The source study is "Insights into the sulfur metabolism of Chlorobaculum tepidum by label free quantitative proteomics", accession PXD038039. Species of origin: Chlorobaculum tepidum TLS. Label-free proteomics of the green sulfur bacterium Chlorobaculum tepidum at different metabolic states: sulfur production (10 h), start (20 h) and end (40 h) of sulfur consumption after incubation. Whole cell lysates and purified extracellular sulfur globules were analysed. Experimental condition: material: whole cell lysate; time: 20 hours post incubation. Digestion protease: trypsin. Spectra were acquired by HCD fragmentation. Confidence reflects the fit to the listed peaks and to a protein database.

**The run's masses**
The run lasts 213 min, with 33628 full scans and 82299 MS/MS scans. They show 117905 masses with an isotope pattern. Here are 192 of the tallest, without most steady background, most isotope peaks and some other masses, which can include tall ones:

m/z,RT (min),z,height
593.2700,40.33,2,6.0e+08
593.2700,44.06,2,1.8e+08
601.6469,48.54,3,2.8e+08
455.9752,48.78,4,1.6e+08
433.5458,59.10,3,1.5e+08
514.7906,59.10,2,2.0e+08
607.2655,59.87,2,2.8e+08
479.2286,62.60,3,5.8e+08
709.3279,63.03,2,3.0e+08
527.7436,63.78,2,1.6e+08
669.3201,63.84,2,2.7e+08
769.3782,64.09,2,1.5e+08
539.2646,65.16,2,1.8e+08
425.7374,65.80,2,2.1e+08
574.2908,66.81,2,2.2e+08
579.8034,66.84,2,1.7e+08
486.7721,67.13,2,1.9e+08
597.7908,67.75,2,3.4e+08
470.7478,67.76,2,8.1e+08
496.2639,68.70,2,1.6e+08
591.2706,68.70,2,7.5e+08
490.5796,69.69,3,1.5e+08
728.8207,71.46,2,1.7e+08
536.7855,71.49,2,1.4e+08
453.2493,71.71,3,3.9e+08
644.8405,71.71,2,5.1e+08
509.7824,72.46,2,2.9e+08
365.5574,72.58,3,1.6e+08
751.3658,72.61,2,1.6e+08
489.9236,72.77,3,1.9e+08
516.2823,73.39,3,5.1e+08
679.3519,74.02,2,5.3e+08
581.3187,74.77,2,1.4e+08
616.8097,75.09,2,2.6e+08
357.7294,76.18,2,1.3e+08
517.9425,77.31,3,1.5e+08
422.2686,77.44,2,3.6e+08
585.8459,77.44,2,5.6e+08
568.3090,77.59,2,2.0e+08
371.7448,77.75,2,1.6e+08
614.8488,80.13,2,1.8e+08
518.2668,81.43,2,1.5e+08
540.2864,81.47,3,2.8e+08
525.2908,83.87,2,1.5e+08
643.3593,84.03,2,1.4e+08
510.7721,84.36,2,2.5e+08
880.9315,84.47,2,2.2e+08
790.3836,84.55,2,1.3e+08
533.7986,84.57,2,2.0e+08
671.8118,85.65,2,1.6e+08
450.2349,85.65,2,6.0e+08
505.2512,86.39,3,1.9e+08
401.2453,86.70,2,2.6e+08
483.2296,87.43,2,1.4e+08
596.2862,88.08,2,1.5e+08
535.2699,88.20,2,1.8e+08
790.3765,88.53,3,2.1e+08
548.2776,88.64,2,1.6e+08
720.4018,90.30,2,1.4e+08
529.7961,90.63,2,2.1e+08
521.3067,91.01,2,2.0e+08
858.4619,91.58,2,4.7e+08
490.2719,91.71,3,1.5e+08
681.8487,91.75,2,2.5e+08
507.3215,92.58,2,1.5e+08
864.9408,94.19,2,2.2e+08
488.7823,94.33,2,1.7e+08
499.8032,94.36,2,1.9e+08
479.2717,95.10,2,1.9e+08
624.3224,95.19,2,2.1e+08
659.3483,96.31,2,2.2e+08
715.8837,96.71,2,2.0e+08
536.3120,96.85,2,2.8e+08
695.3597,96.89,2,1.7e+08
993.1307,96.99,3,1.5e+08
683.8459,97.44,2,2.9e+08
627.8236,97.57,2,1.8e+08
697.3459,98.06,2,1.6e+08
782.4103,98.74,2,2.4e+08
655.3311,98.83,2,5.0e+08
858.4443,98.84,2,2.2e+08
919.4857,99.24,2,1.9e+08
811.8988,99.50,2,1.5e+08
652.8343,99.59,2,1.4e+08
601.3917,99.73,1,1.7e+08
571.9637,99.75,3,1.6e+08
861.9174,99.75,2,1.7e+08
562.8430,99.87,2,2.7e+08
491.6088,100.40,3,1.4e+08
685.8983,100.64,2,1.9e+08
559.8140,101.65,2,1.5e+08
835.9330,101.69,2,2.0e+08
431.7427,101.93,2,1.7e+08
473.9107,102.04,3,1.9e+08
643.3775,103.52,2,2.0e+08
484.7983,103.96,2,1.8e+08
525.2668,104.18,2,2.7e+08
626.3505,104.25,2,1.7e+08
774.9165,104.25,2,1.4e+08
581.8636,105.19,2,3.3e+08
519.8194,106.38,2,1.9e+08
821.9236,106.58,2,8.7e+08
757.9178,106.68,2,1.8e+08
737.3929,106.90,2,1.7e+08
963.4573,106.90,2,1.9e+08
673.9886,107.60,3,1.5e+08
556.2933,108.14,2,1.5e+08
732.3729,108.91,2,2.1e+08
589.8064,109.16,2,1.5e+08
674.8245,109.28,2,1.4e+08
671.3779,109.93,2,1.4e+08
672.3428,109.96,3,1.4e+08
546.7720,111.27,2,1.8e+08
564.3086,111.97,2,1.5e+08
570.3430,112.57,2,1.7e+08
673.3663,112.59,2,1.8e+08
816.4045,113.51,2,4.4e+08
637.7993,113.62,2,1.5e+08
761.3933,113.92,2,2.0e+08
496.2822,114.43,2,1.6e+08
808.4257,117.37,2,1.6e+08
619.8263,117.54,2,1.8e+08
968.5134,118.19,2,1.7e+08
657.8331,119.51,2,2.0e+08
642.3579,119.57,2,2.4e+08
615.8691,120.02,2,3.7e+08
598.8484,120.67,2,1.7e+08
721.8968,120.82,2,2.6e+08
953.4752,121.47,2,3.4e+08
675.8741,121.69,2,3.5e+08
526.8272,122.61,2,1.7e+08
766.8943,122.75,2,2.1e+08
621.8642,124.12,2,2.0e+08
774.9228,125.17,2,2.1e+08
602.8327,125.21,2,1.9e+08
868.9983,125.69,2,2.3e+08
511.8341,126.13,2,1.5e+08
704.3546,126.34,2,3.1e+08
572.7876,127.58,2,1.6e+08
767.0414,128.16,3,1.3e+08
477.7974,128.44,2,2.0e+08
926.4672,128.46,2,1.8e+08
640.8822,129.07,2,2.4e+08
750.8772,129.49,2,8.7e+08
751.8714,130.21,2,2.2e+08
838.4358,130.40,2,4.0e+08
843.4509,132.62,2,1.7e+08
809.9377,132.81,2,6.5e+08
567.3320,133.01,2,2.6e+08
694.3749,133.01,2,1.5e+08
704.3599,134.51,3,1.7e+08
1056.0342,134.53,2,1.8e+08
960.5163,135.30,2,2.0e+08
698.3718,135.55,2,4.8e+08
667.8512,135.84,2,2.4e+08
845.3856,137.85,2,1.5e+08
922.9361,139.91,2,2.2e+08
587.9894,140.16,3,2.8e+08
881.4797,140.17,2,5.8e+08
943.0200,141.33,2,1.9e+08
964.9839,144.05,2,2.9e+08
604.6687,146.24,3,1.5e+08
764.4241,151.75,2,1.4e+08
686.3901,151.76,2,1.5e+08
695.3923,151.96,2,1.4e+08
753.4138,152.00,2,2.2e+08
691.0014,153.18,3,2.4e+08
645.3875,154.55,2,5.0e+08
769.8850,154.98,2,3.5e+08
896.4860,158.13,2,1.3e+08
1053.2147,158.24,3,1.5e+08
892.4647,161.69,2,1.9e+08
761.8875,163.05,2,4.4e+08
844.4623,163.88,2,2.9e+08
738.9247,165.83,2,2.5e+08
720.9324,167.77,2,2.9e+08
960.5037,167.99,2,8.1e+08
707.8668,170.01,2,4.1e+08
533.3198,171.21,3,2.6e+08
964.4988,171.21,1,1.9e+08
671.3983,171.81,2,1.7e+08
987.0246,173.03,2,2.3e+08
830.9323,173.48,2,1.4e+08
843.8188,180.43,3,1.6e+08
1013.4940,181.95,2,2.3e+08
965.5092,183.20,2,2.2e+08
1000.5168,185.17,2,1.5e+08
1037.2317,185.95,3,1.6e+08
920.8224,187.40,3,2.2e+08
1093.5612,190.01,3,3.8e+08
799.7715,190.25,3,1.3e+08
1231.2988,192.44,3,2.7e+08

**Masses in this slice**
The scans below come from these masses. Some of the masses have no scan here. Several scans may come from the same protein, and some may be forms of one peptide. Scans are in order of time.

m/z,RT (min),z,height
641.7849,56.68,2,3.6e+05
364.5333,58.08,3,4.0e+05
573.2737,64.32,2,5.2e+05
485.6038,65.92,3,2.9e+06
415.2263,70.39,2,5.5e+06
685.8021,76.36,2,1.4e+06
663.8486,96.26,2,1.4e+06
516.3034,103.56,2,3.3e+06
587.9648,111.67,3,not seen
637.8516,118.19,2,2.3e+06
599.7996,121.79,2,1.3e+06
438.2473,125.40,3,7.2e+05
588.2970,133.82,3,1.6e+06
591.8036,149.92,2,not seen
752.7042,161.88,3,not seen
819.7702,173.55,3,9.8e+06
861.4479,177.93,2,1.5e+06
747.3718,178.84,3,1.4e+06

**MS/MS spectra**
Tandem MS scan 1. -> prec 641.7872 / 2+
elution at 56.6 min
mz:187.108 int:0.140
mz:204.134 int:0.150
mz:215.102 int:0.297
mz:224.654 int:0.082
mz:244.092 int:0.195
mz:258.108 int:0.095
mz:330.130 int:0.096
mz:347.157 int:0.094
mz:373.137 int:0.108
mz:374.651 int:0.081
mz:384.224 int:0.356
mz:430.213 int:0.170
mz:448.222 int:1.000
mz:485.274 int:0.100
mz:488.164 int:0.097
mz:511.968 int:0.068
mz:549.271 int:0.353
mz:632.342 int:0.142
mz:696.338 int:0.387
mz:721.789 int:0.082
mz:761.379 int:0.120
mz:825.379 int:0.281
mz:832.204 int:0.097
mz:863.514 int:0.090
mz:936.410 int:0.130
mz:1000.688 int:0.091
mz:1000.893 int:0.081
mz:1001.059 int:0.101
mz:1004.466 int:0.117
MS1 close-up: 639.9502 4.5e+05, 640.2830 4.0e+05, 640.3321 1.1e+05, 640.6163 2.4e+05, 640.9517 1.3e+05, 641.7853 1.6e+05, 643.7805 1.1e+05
Matched peaks: [(204.134, "y2+"), (448.222, "y4+"), (549.271, "y5+"), (696.338, "y6+"), (825.379, "y7+"), (215.102, "b2+"), (330.130, "b3+"), (384.224, "y4-CH4SO+"), (430.213, "y4-H2O+"), (485.274, "y5-CH4SO+"), (632.342, "y6-CH4SO+"), (761.379, "y7-CH4SO+"), (936.410, "y8-NH3+"), (1004.466, "y9-CH4SO+"), (187.108, "a2+"), (244.092, "internal DQ"), (258.108, "internal QE"), (373.137, "internal DQE"), (488.164, "internal DDQE")]
Top candidate: VDDQEFTPM(ox)GK
Probability: 99%

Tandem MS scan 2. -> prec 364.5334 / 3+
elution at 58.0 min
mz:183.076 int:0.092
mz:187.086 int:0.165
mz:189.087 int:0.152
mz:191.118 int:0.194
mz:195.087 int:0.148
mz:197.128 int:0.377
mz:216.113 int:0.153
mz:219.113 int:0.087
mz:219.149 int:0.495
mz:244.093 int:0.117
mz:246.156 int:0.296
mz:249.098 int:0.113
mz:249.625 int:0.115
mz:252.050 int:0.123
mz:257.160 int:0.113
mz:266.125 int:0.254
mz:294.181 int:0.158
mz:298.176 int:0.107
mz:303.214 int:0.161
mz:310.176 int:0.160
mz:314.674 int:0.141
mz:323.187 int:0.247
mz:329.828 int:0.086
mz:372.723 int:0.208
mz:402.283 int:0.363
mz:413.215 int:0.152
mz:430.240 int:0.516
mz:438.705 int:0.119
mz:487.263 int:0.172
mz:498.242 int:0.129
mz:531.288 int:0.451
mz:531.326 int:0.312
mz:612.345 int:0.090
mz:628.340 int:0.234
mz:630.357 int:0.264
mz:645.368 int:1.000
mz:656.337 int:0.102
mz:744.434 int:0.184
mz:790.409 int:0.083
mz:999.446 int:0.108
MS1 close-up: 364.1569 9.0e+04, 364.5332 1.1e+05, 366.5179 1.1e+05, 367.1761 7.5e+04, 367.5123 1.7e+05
Matched peaks: [(303.214, "y2+"), (402.283, "y3+"), (531.326, "y4+"), (645.368, "y5+"), (323.187, "y5++"), (744.434, "y6+"), (372.723, "y6++"), (257.160, "y4-H2O++"), (628.340, "y5-NH3+"), (314.674, "y5-NH3++"), (183.076, "b2-H2O+")]
Top candidate: EAFVNEVKR
Probability: 99%

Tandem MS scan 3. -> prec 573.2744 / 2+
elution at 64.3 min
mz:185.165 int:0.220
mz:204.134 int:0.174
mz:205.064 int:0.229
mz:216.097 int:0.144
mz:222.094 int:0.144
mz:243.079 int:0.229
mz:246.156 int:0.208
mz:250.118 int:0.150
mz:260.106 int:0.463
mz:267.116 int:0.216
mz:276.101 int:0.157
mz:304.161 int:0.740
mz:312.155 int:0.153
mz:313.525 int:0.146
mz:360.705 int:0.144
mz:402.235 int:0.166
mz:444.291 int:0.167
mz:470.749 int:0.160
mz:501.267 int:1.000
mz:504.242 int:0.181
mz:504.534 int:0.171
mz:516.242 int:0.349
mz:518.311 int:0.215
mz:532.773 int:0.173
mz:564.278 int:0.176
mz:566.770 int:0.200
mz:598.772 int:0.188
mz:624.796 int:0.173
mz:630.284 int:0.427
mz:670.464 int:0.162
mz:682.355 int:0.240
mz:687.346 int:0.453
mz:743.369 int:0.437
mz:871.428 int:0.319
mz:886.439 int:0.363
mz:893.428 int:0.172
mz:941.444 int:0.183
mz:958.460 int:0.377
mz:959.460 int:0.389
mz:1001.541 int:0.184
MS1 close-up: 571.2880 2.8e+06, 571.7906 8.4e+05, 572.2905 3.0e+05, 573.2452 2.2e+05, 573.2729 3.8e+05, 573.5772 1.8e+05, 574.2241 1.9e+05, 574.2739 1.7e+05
Matched peaks: [(501.267, "y4+"), (687.346, "y5+"), (886.439, "y7+"), (260.106, "b2+"), (243.079, "b2-NH3+"), (564.278, "p-H2O++")]
Top candidate: MQAQWPQEK
Probability: 90%

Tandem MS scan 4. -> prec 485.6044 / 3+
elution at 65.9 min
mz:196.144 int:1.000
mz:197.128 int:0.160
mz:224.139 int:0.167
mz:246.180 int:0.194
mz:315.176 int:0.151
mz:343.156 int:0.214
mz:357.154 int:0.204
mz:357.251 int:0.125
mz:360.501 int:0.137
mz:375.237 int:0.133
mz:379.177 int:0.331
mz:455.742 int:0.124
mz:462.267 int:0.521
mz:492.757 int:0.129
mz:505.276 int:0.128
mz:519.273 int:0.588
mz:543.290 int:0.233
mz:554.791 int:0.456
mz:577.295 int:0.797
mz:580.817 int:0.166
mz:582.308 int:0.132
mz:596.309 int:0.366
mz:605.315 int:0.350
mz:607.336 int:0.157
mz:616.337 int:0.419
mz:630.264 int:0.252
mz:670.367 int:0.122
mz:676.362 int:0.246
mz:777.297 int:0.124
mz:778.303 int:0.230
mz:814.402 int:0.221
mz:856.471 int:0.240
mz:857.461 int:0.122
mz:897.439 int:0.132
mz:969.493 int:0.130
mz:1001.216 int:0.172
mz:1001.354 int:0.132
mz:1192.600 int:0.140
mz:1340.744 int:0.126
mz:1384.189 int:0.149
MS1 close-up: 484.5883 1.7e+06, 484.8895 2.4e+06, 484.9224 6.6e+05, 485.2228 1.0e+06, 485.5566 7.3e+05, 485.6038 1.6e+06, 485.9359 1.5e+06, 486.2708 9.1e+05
Matched peaks: [(246.180, "y2+"), (1192.600, "b12-NH3+")]
Top candidate: GIDIGLAWNPATVK
Probability: 60%
Likely also present: FSHGGSGM(ox)VDSISR (3+), giving y3+ 375.237, y4+ 462.267, y5+ 577.295, b7+ 630.264, y6+ 676.362, b8+ 777.297

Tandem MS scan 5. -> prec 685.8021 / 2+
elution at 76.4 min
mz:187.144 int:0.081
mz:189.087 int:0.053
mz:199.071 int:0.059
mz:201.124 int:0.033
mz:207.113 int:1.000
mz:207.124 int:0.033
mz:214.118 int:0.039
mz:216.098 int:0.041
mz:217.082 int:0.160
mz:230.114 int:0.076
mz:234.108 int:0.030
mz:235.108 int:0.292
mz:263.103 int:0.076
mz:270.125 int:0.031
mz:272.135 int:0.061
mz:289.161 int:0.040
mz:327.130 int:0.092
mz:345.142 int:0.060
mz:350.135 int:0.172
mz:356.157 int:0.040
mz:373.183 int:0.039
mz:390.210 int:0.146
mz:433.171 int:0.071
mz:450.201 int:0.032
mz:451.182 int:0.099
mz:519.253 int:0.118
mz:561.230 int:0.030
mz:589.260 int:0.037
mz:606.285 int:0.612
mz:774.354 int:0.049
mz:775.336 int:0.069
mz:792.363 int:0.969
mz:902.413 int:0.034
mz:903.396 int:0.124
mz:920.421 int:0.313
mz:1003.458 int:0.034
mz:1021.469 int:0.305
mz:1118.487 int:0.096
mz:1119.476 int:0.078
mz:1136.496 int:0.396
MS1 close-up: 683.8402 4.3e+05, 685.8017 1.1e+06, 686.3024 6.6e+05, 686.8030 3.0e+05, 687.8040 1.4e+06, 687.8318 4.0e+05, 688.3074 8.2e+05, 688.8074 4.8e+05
Matched peaks: [(289.161, "y2+"), (390.210, "y3+"), (519.253, "y4+"), (606.285, "y5+"), (792.363, "y6+"), (920.421, "y7+"), (1021.469, "y8+"), (1136.496, "y9+"), (235.108, "b2+"), (350.135, "b3+"), (451.182, "b4+"), (272.135, "y2-NH3+"), (373.183, "y3-NH3+"), (589.260, "y5-NH3+"), (774.354, "y6-H2O+"), (775.336, "y6-NH3+"), (902.413, "y7-H2O+"), (903.396, "y7-NH3+"), (1003.458, "y8-H2O+"), (1118.487, "y9-H2O+"), (1119.476, "y9-NH3+"), (433.171, "b4-H2O+"), (561.230, "b5-H2O+"), (207.113, "a2+"), (189.087, "internal DT-CO"), (199.071, "internal DT-H2O"), (216.098, "internal TN"), (217.082, "internal DT"), (230.114, "internal TQ"), (263.103, "internal FD"), (327.130, "internal DTQ-H2O"), (345.142, "internal DTQ")]
Top candidate: SFDTQWSETNR
Probability: 99%

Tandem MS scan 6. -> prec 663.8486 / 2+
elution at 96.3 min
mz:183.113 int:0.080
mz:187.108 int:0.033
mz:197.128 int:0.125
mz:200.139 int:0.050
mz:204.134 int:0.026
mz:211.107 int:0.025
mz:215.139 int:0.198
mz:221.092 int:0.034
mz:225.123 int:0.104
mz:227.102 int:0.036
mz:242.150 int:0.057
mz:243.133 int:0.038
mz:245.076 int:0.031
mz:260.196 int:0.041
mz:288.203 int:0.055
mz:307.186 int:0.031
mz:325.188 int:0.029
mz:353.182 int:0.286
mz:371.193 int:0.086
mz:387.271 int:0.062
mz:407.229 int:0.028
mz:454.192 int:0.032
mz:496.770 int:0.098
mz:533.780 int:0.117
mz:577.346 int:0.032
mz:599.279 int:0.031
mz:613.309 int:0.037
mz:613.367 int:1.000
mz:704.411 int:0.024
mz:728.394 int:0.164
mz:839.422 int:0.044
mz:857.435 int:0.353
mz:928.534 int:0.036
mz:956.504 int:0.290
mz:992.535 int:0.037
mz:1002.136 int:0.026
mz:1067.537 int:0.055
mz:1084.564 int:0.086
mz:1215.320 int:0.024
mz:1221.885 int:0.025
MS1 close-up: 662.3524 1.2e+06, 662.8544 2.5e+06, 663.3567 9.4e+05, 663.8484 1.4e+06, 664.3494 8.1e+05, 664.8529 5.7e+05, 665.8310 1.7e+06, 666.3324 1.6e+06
Matched peaks: [(288.203, "y2+"), (387.271, "y3+"), (613.367, "y5+"), (307.186, "y5++"), (728.394, "y6+"), (857.435, "y7+"), (956.504, "y8+"), (1084.564, "y9+"), (243.133, "b2+"), (371.193, "b3+"), (839.422, "y7-H2O+"), (1067.537, "y9-NH3+"), (533.780, "y9-H2O++"), (225.123, "b2-H2O+"), (353.182, "b3-H2O+"), (215.139, "a2+"), (227.102, "internal PE"), (242.150, "internal LQ"), (245.076, "internal ED")]
Top candidate: ELQVEDPEVIR
Probability: 99%

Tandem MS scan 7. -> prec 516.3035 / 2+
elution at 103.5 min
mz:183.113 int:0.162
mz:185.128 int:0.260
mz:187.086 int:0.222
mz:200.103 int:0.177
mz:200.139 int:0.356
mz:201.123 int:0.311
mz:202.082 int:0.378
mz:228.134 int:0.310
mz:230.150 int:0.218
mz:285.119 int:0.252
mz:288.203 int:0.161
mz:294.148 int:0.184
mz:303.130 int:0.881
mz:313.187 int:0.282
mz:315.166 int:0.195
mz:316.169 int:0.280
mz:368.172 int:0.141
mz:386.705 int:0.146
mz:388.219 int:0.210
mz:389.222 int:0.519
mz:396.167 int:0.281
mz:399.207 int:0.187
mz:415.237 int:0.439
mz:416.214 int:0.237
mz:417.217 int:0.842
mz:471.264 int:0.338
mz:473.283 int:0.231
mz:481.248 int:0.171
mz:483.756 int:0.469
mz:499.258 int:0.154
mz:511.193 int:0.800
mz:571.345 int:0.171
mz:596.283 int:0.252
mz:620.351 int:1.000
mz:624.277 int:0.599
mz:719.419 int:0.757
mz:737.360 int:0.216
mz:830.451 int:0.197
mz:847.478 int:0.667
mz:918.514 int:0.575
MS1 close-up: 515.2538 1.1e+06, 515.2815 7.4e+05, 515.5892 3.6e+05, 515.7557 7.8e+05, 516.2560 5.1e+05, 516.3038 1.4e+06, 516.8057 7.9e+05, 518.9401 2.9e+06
Matched peaks: [(288.203, "y2+"), (473.283, "y4+"), (620.351, "y5+"), (719.419, "y6+"), (847.478, "y7+"), (918.514, "y8+"), (185.128, "b2+"), (313.187, "b3+"), (830.451, "y7-NH3+")]
Top candidate: IAQVFNAIR
Probability: 99%

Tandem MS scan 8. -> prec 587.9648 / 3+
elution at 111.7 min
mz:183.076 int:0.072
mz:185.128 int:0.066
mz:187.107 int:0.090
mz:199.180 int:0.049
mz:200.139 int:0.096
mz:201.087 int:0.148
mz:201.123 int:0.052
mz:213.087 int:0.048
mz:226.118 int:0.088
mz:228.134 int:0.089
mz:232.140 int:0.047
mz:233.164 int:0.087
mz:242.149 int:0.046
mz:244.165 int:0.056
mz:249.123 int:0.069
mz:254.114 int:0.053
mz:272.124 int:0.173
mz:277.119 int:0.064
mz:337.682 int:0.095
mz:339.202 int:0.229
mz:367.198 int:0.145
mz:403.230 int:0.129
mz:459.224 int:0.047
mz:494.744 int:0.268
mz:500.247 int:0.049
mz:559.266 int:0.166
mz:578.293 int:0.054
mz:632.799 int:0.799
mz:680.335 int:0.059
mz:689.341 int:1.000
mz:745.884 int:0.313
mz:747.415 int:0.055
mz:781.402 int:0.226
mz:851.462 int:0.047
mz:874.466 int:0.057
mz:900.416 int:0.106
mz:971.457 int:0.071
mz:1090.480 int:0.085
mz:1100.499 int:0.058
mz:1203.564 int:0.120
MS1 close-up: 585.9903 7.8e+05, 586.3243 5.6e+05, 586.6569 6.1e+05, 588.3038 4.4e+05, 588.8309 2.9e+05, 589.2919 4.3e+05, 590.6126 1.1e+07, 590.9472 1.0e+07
Matched peaks: [(403.230, "y3+"), (337.682, "y5++"), (459.224, "y8++"), (494.744, "y9++"), (559.266, "y10++"), (632.799, "y11++"), (689.341, "y12++"), (745.884, "y13++"), (781.402, "y14++"), (201.087, "b2+"), (272.124, "b3+"), (680.335, "b13++"), (500.247, "y4-H2O+"), (900.416, "y8-NH3+"), (971.457, "y9-NH3+"), (1100.499, "y10-NH3+"), (183.076, "b2-H2O+"), (254.114, "b3-H2O+"), (367.198, "b4-H2O+"), (185.128, "internal AI"), (249.123, "internal FE-CO"), (277.119, "internal FE")]
Top candidate: EAAILFEAGADRDLDR
Probability: 99%

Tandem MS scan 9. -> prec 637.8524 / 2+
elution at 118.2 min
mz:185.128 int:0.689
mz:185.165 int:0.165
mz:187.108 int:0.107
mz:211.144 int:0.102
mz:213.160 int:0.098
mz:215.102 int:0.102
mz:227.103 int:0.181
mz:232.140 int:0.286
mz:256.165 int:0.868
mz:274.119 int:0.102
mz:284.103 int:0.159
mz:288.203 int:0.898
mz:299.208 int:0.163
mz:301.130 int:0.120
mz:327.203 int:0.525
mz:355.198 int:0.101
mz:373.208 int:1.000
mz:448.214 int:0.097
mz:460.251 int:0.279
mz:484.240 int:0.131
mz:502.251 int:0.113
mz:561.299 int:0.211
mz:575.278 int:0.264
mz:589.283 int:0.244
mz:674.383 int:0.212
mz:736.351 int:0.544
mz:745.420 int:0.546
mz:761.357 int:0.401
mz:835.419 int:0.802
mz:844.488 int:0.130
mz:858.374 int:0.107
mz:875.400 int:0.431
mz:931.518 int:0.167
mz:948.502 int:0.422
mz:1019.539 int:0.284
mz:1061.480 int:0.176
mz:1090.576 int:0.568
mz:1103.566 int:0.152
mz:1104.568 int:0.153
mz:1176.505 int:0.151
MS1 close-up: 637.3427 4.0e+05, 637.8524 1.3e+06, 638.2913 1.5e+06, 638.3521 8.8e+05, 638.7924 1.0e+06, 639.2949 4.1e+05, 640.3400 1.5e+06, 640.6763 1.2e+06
Matched peaks: [(373.208, "y3+"), (502.251, "y4+"), (589.283, "y5+"), (736.351, "y6+"), (835.419, "y7+"), (948.502, "y8+"), (1019.539, "y9+"), (1090.576, "y10+"), (185.128, "b2+"), (256.165, "b3+"), (327.203, "b4+"), (355.198, "y3-H2O+"), (484.240, "y4-H2O+"), (299.208, "a4+"), (185.165, "internal IV-CO"), (213.160, "internal IV"), (227.103, "internal EP")]
Top candidate: AIAAIVFSEPEK
Probability: 99%
Likely also present: GLGDSVALITDGR (2+), giving y2+ 232.140, y4+ 448.214, y5+ 561.299, y6+ 674.383, y7+ 745.420, y8+ 844.488, y9+ 931.518, y11+ 1103.566

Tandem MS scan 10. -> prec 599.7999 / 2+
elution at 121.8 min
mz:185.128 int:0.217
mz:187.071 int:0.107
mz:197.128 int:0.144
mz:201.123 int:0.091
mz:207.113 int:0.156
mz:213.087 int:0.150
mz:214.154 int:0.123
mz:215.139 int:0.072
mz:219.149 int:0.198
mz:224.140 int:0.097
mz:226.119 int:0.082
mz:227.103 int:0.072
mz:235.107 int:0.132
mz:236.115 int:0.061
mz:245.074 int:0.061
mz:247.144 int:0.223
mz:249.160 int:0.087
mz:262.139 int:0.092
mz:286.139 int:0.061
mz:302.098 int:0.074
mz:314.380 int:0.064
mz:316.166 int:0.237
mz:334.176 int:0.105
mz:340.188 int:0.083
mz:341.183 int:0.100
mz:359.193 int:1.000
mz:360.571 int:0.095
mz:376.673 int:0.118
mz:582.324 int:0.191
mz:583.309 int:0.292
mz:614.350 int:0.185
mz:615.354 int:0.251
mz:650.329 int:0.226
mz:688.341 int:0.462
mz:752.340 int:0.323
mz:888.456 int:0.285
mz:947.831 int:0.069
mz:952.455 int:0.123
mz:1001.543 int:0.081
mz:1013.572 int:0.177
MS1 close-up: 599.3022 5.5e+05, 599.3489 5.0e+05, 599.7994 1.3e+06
Matched peaks: [(752.340, "y6+"), (376.673, "y6++"), (952.455, "y8+"), (247.144, "b2+"), (334.176, "b3+"), (615.354, "b6+"), (688.341, "y6-CH4SO+"), (888.456, "y8-CH4SO+"), (316.166, "b3-H2O+"), (219.149, "a2+")]
Top candidate: VFSIPAM(ox)FDR
Probability: 90%

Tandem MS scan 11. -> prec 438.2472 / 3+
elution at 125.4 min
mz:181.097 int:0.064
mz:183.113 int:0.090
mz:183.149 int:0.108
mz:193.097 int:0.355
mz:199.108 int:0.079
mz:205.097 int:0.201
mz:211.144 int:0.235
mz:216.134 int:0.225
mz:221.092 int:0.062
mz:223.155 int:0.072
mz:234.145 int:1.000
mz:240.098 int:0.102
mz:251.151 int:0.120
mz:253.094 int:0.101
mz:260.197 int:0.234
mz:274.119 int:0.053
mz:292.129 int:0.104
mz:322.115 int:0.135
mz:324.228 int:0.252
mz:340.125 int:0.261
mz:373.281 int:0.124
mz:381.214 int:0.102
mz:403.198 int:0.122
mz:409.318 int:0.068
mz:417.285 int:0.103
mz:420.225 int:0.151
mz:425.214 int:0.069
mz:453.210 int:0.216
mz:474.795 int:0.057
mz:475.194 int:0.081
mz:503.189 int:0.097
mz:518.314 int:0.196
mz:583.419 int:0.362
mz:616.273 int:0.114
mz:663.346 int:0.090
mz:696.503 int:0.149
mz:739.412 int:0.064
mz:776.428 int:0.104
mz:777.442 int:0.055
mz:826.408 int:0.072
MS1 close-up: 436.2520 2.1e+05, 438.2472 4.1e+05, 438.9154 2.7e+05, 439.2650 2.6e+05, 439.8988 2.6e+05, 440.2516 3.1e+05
Matched peaks: [(260.197, "y2+"), (373.281, "y3+"), (583.419, "y5+"), (696.503, "y6+"), (417.285, "y7++"), (474.795, "y8++"), (518.314, "y9++")]
Top candidate: GGYSDHLPLLLK
Probability: 99%

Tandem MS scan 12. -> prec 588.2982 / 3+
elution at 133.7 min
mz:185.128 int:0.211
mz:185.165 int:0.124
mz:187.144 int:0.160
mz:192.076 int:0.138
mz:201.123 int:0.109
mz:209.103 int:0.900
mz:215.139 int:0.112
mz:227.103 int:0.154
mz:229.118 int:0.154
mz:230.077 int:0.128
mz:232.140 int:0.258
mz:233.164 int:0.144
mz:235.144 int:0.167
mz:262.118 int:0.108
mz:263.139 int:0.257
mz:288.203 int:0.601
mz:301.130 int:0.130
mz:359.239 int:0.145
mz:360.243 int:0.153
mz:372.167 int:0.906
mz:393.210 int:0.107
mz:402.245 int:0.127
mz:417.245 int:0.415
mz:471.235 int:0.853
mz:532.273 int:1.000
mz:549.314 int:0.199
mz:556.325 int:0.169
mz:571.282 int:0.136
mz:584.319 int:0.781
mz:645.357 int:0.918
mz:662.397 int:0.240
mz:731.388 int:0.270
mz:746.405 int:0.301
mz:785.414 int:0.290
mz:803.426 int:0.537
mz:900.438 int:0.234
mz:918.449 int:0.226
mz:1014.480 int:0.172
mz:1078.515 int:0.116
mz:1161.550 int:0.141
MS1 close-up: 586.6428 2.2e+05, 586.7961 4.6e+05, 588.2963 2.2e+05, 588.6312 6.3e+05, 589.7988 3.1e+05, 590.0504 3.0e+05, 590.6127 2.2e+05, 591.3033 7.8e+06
Matched peaks: [(288.203, "y2+"), (417.245, "y3+"), (532.273, "y4+"), (645.357, "y5+"), (746.405, "y6+"), (803.426, "y7+"), (918.449, "y8+"), (209.103, "b2+"), (372.167, "b3+"), (471.235, "b4+"), (584.319, "b5+"), (731.388, "b6+"), (785.414, "y7-H2O+"), (393.210, "y7-H2O++"), (900.438, "y8-H2O+"), (1014.480, "y9-H2O+"), (1161.550, "y10-H2O+"), (556.325, "a5+"), (187.144, "internal TL-CO"), (201.123, "internal LD-CO"), (215.139, "internal TL"), (229.118, "internal LD"), (230.077, "internal ND"), (235.144, "internal YV-CO"), (262.118, "internal FN"), (263.139, "internal YV"), (301.130, "internal HY")]
Top candidate: AHYVIFNDGTLDELR
Probability: 99%

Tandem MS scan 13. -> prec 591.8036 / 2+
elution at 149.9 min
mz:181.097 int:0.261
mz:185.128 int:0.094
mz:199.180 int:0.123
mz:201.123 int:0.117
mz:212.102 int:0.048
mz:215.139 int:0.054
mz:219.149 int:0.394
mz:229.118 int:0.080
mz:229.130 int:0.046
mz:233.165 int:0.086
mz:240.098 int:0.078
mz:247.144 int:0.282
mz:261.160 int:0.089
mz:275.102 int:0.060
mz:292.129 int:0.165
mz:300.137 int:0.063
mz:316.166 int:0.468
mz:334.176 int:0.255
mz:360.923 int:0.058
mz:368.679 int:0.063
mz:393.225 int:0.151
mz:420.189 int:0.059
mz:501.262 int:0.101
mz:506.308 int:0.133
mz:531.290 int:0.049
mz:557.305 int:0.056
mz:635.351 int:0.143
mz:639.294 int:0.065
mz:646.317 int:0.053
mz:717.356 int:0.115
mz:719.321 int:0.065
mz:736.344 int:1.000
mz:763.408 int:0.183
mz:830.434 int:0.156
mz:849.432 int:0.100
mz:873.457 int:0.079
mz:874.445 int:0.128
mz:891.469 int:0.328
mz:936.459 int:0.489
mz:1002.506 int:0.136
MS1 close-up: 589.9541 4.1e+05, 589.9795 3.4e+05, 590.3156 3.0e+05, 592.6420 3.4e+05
Against scan 10, this peptide measures about 15.99 Da lighter. Shared peaks include scan 10's b2+ and b3+. Moved by the same mass, divided by the ion's charge: that scan's y6+ to 736.344, y6++ to 368.679, y8+ to 936.459.
Matched peaks: [(639.294, "y5+"), (736.344, "y6+"), (368.679, "y6++"), (849.432, "y7+"), (936.459, "y8+"), (247.144, "b2+"), (334.176, "b3+"), (420.189, "y3-NH3+"), (719.321, "y6-NH3+"), (229.130, "b2-H2O+"), (316.166, "b3-H2O+"), (219.149, "a2+"), (201.123, "internal SI"), (300.137, "internal PAM")]
Top candidate: VFSIPAMFDR
Probability: 90%

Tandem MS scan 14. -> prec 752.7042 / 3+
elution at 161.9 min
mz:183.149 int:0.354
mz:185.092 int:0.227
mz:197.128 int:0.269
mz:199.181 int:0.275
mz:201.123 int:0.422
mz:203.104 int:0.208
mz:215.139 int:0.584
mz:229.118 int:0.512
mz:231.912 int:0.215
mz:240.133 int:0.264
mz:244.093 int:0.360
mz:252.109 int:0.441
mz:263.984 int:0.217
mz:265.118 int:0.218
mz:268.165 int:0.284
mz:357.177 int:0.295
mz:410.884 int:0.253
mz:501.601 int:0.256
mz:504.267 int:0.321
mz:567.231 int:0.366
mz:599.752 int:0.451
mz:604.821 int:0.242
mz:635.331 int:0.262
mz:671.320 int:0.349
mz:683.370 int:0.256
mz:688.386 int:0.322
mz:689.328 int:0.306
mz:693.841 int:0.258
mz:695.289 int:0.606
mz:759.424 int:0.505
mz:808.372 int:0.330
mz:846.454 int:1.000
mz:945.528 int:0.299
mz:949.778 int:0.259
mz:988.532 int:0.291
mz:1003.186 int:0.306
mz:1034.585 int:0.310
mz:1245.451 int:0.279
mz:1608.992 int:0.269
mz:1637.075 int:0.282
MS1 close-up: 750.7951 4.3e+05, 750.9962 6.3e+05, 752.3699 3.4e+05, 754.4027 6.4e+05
Matched peaks: [(504.267, "y4+"), (688.386, "y6+"), (759.424, "y7+"), (846.454, "y8+"), (945.528, "y9+"), (252.109, "b2+"), (567.231, "b4+"), (695.289, "b5+"), (808.372, "b6+"), (599.752, "b9++"), (357.177, "internal QID")]
Top candidate: NHWEQIDQM(ox)LVSAALLDEK
Probability: 99%

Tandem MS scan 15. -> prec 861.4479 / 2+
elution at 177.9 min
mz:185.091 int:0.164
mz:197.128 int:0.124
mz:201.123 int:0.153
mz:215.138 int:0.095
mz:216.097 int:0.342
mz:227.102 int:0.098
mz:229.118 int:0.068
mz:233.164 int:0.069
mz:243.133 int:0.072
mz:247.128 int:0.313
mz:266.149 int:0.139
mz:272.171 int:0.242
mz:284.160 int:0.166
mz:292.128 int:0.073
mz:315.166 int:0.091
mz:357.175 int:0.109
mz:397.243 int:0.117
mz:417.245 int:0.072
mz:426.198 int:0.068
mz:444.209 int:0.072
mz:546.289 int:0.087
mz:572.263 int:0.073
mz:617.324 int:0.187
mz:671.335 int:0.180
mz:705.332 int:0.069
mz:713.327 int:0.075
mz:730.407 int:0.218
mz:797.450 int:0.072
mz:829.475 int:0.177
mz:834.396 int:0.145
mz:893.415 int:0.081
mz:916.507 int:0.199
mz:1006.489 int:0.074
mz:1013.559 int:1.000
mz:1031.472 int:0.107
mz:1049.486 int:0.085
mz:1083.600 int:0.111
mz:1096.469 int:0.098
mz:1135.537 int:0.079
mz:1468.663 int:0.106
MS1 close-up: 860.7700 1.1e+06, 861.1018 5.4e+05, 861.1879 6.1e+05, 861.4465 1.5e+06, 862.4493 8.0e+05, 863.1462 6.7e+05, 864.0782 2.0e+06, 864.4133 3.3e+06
Matched peaks: [(247.128, "y2+"), (216.097, "b2+"), (315.166, "b3+"), (444.209, "b4+"), (572.263, "b5+"), (671.335, "b6+"), (834.396, "b7+"), (1049.486, "b9+"), (229.118, "y2-H2O+"), (426.198, "b4-H2O+"), (1031.472, "b9-H2O+"), (357.175, "internal QVE")]
Top candidate: SQVEQVYQSLLTVVE
Probability: 99%
Likely also present: TSIGYYAHIEFDAVPSVIAEIER (3+), giving y3+ 417.245, y4+ 546.289, y5+ 617.324, y6+ 730.407, y7+ 829.475, b8+ 893.415, y8+ 916.507, b9+ 1006.489, y9+ 1013.559, b10+ 1135.537, b13+ 1468.663

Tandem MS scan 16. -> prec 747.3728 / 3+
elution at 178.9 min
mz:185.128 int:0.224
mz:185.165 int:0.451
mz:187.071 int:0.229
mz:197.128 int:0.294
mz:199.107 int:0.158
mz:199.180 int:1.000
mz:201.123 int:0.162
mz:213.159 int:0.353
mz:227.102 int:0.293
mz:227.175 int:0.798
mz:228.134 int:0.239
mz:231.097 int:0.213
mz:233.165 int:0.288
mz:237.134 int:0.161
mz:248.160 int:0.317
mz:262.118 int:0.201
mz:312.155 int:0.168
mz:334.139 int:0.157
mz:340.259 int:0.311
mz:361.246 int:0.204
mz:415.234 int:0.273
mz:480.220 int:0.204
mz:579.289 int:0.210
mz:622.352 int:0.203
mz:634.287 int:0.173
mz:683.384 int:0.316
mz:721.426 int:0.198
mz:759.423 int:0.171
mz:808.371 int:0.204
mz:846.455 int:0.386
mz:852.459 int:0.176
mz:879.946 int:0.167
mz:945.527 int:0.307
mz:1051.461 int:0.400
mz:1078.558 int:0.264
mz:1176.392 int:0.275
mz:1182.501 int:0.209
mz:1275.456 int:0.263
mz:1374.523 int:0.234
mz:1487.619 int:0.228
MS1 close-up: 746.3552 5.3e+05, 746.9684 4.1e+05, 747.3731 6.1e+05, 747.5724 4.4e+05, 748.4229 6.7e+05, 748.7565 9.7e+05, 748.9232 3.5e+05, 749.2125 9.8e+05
Against scan 14, the neutral mass is about 15.99 Da lighter. The peaks in common include scan 14's b6+, y7+, y8+ and y9+.
Matched peaks: [(759.423, "y7+"), (846.455, "y8+"), (945.527, "y9+"), (808.371, "b6+"), (1051.461, "b8+"), (1182.501, "b9+")]
Top candidate: NHWEQIDQMLVSAALLDEK
Probability: 90%

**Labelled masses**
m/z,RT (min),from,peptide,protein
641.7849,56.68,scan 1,VDDQEFTPM(ox)GK,Endonuclease/exonuclease/phosphatase domain-containing protein (Q8KDT7)
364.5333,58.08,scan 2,EAFVNEVKR,coaE
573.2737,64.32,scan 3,MQAQWPQEK,coaE
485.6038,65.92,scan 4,GIDIGLAWNPATVK (uncertain),"Endonuclease/exonuclease/phosphatase domain-containing protein (Q8KDT7), if the peptide is right"
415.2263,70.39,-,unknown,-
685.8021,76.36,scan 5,SFDTQWSETNR,Endonuclease/exonuclease/phosphatase domain-containing protein (Q8KDT7)
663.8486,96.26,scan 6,ELQVEDPEVIR,coaE
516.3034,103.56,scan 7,IAQVFNAIR,Endonuclease/exonuclease/phosphatase domain-containing protein (Q8KDT7)
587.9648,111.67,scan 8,EAAILFEAGADRDLDR,coaE
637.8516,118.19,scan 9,AIAAIVFSEPEK,coaE
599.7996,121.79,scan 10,VFSIPAM(ox)FDR,Endonuclease/exonuclease/phosphatase domain-containing protein (Q8KDT7)
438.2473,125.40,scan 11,GGYSDHLPLLLK,Endonuclease/exonuclease/phosphatase domain-containing protein (Q8KDT7)
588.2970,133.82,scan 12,AHYVIFNDGTLDELR,coaE
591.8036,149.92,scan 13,VFSIPAMFDR,Endonuclease/exonuclease/phosphatase domain-containing protein (Q8KDT7)
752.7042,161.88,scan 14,NHWEQIDQM(ox)LVSAALLDEK,Endonuclease/exonuclease/phosphatase domain-containing protein (Q8KDT7)
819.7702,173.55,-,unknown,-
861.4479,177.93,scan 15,SQVEQVYQSLLTVVE,coaE
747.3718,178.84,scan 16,NHWEQIDQMLVSAALLDEK,Endonuclease/exonuclease/phosphatase domain-containing protein (Q8KDT7)

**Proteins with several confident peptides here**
- Scans 1, 5, 7, 10, 11, 13, 14 and 16: 6 peptides of Endonuclease/exonuclease/phosphatase domain-containing protein (CT0957, Q8KDT7). These scans cover residues 52-62, 77-85, 188-198, 274-292, 303-312 and 328-339 of its 344 residues. Scan 4 may belong here too.
- Scans 2, 3, 6, 8, 9, 12 and 15: 7 peptides of Dephospho-CoA kinase (coaE, Q8KD46). These scans cover residues 42-52, 77-88, 102-110, 122-137, 166-174 and 179-208 of its 208 residues.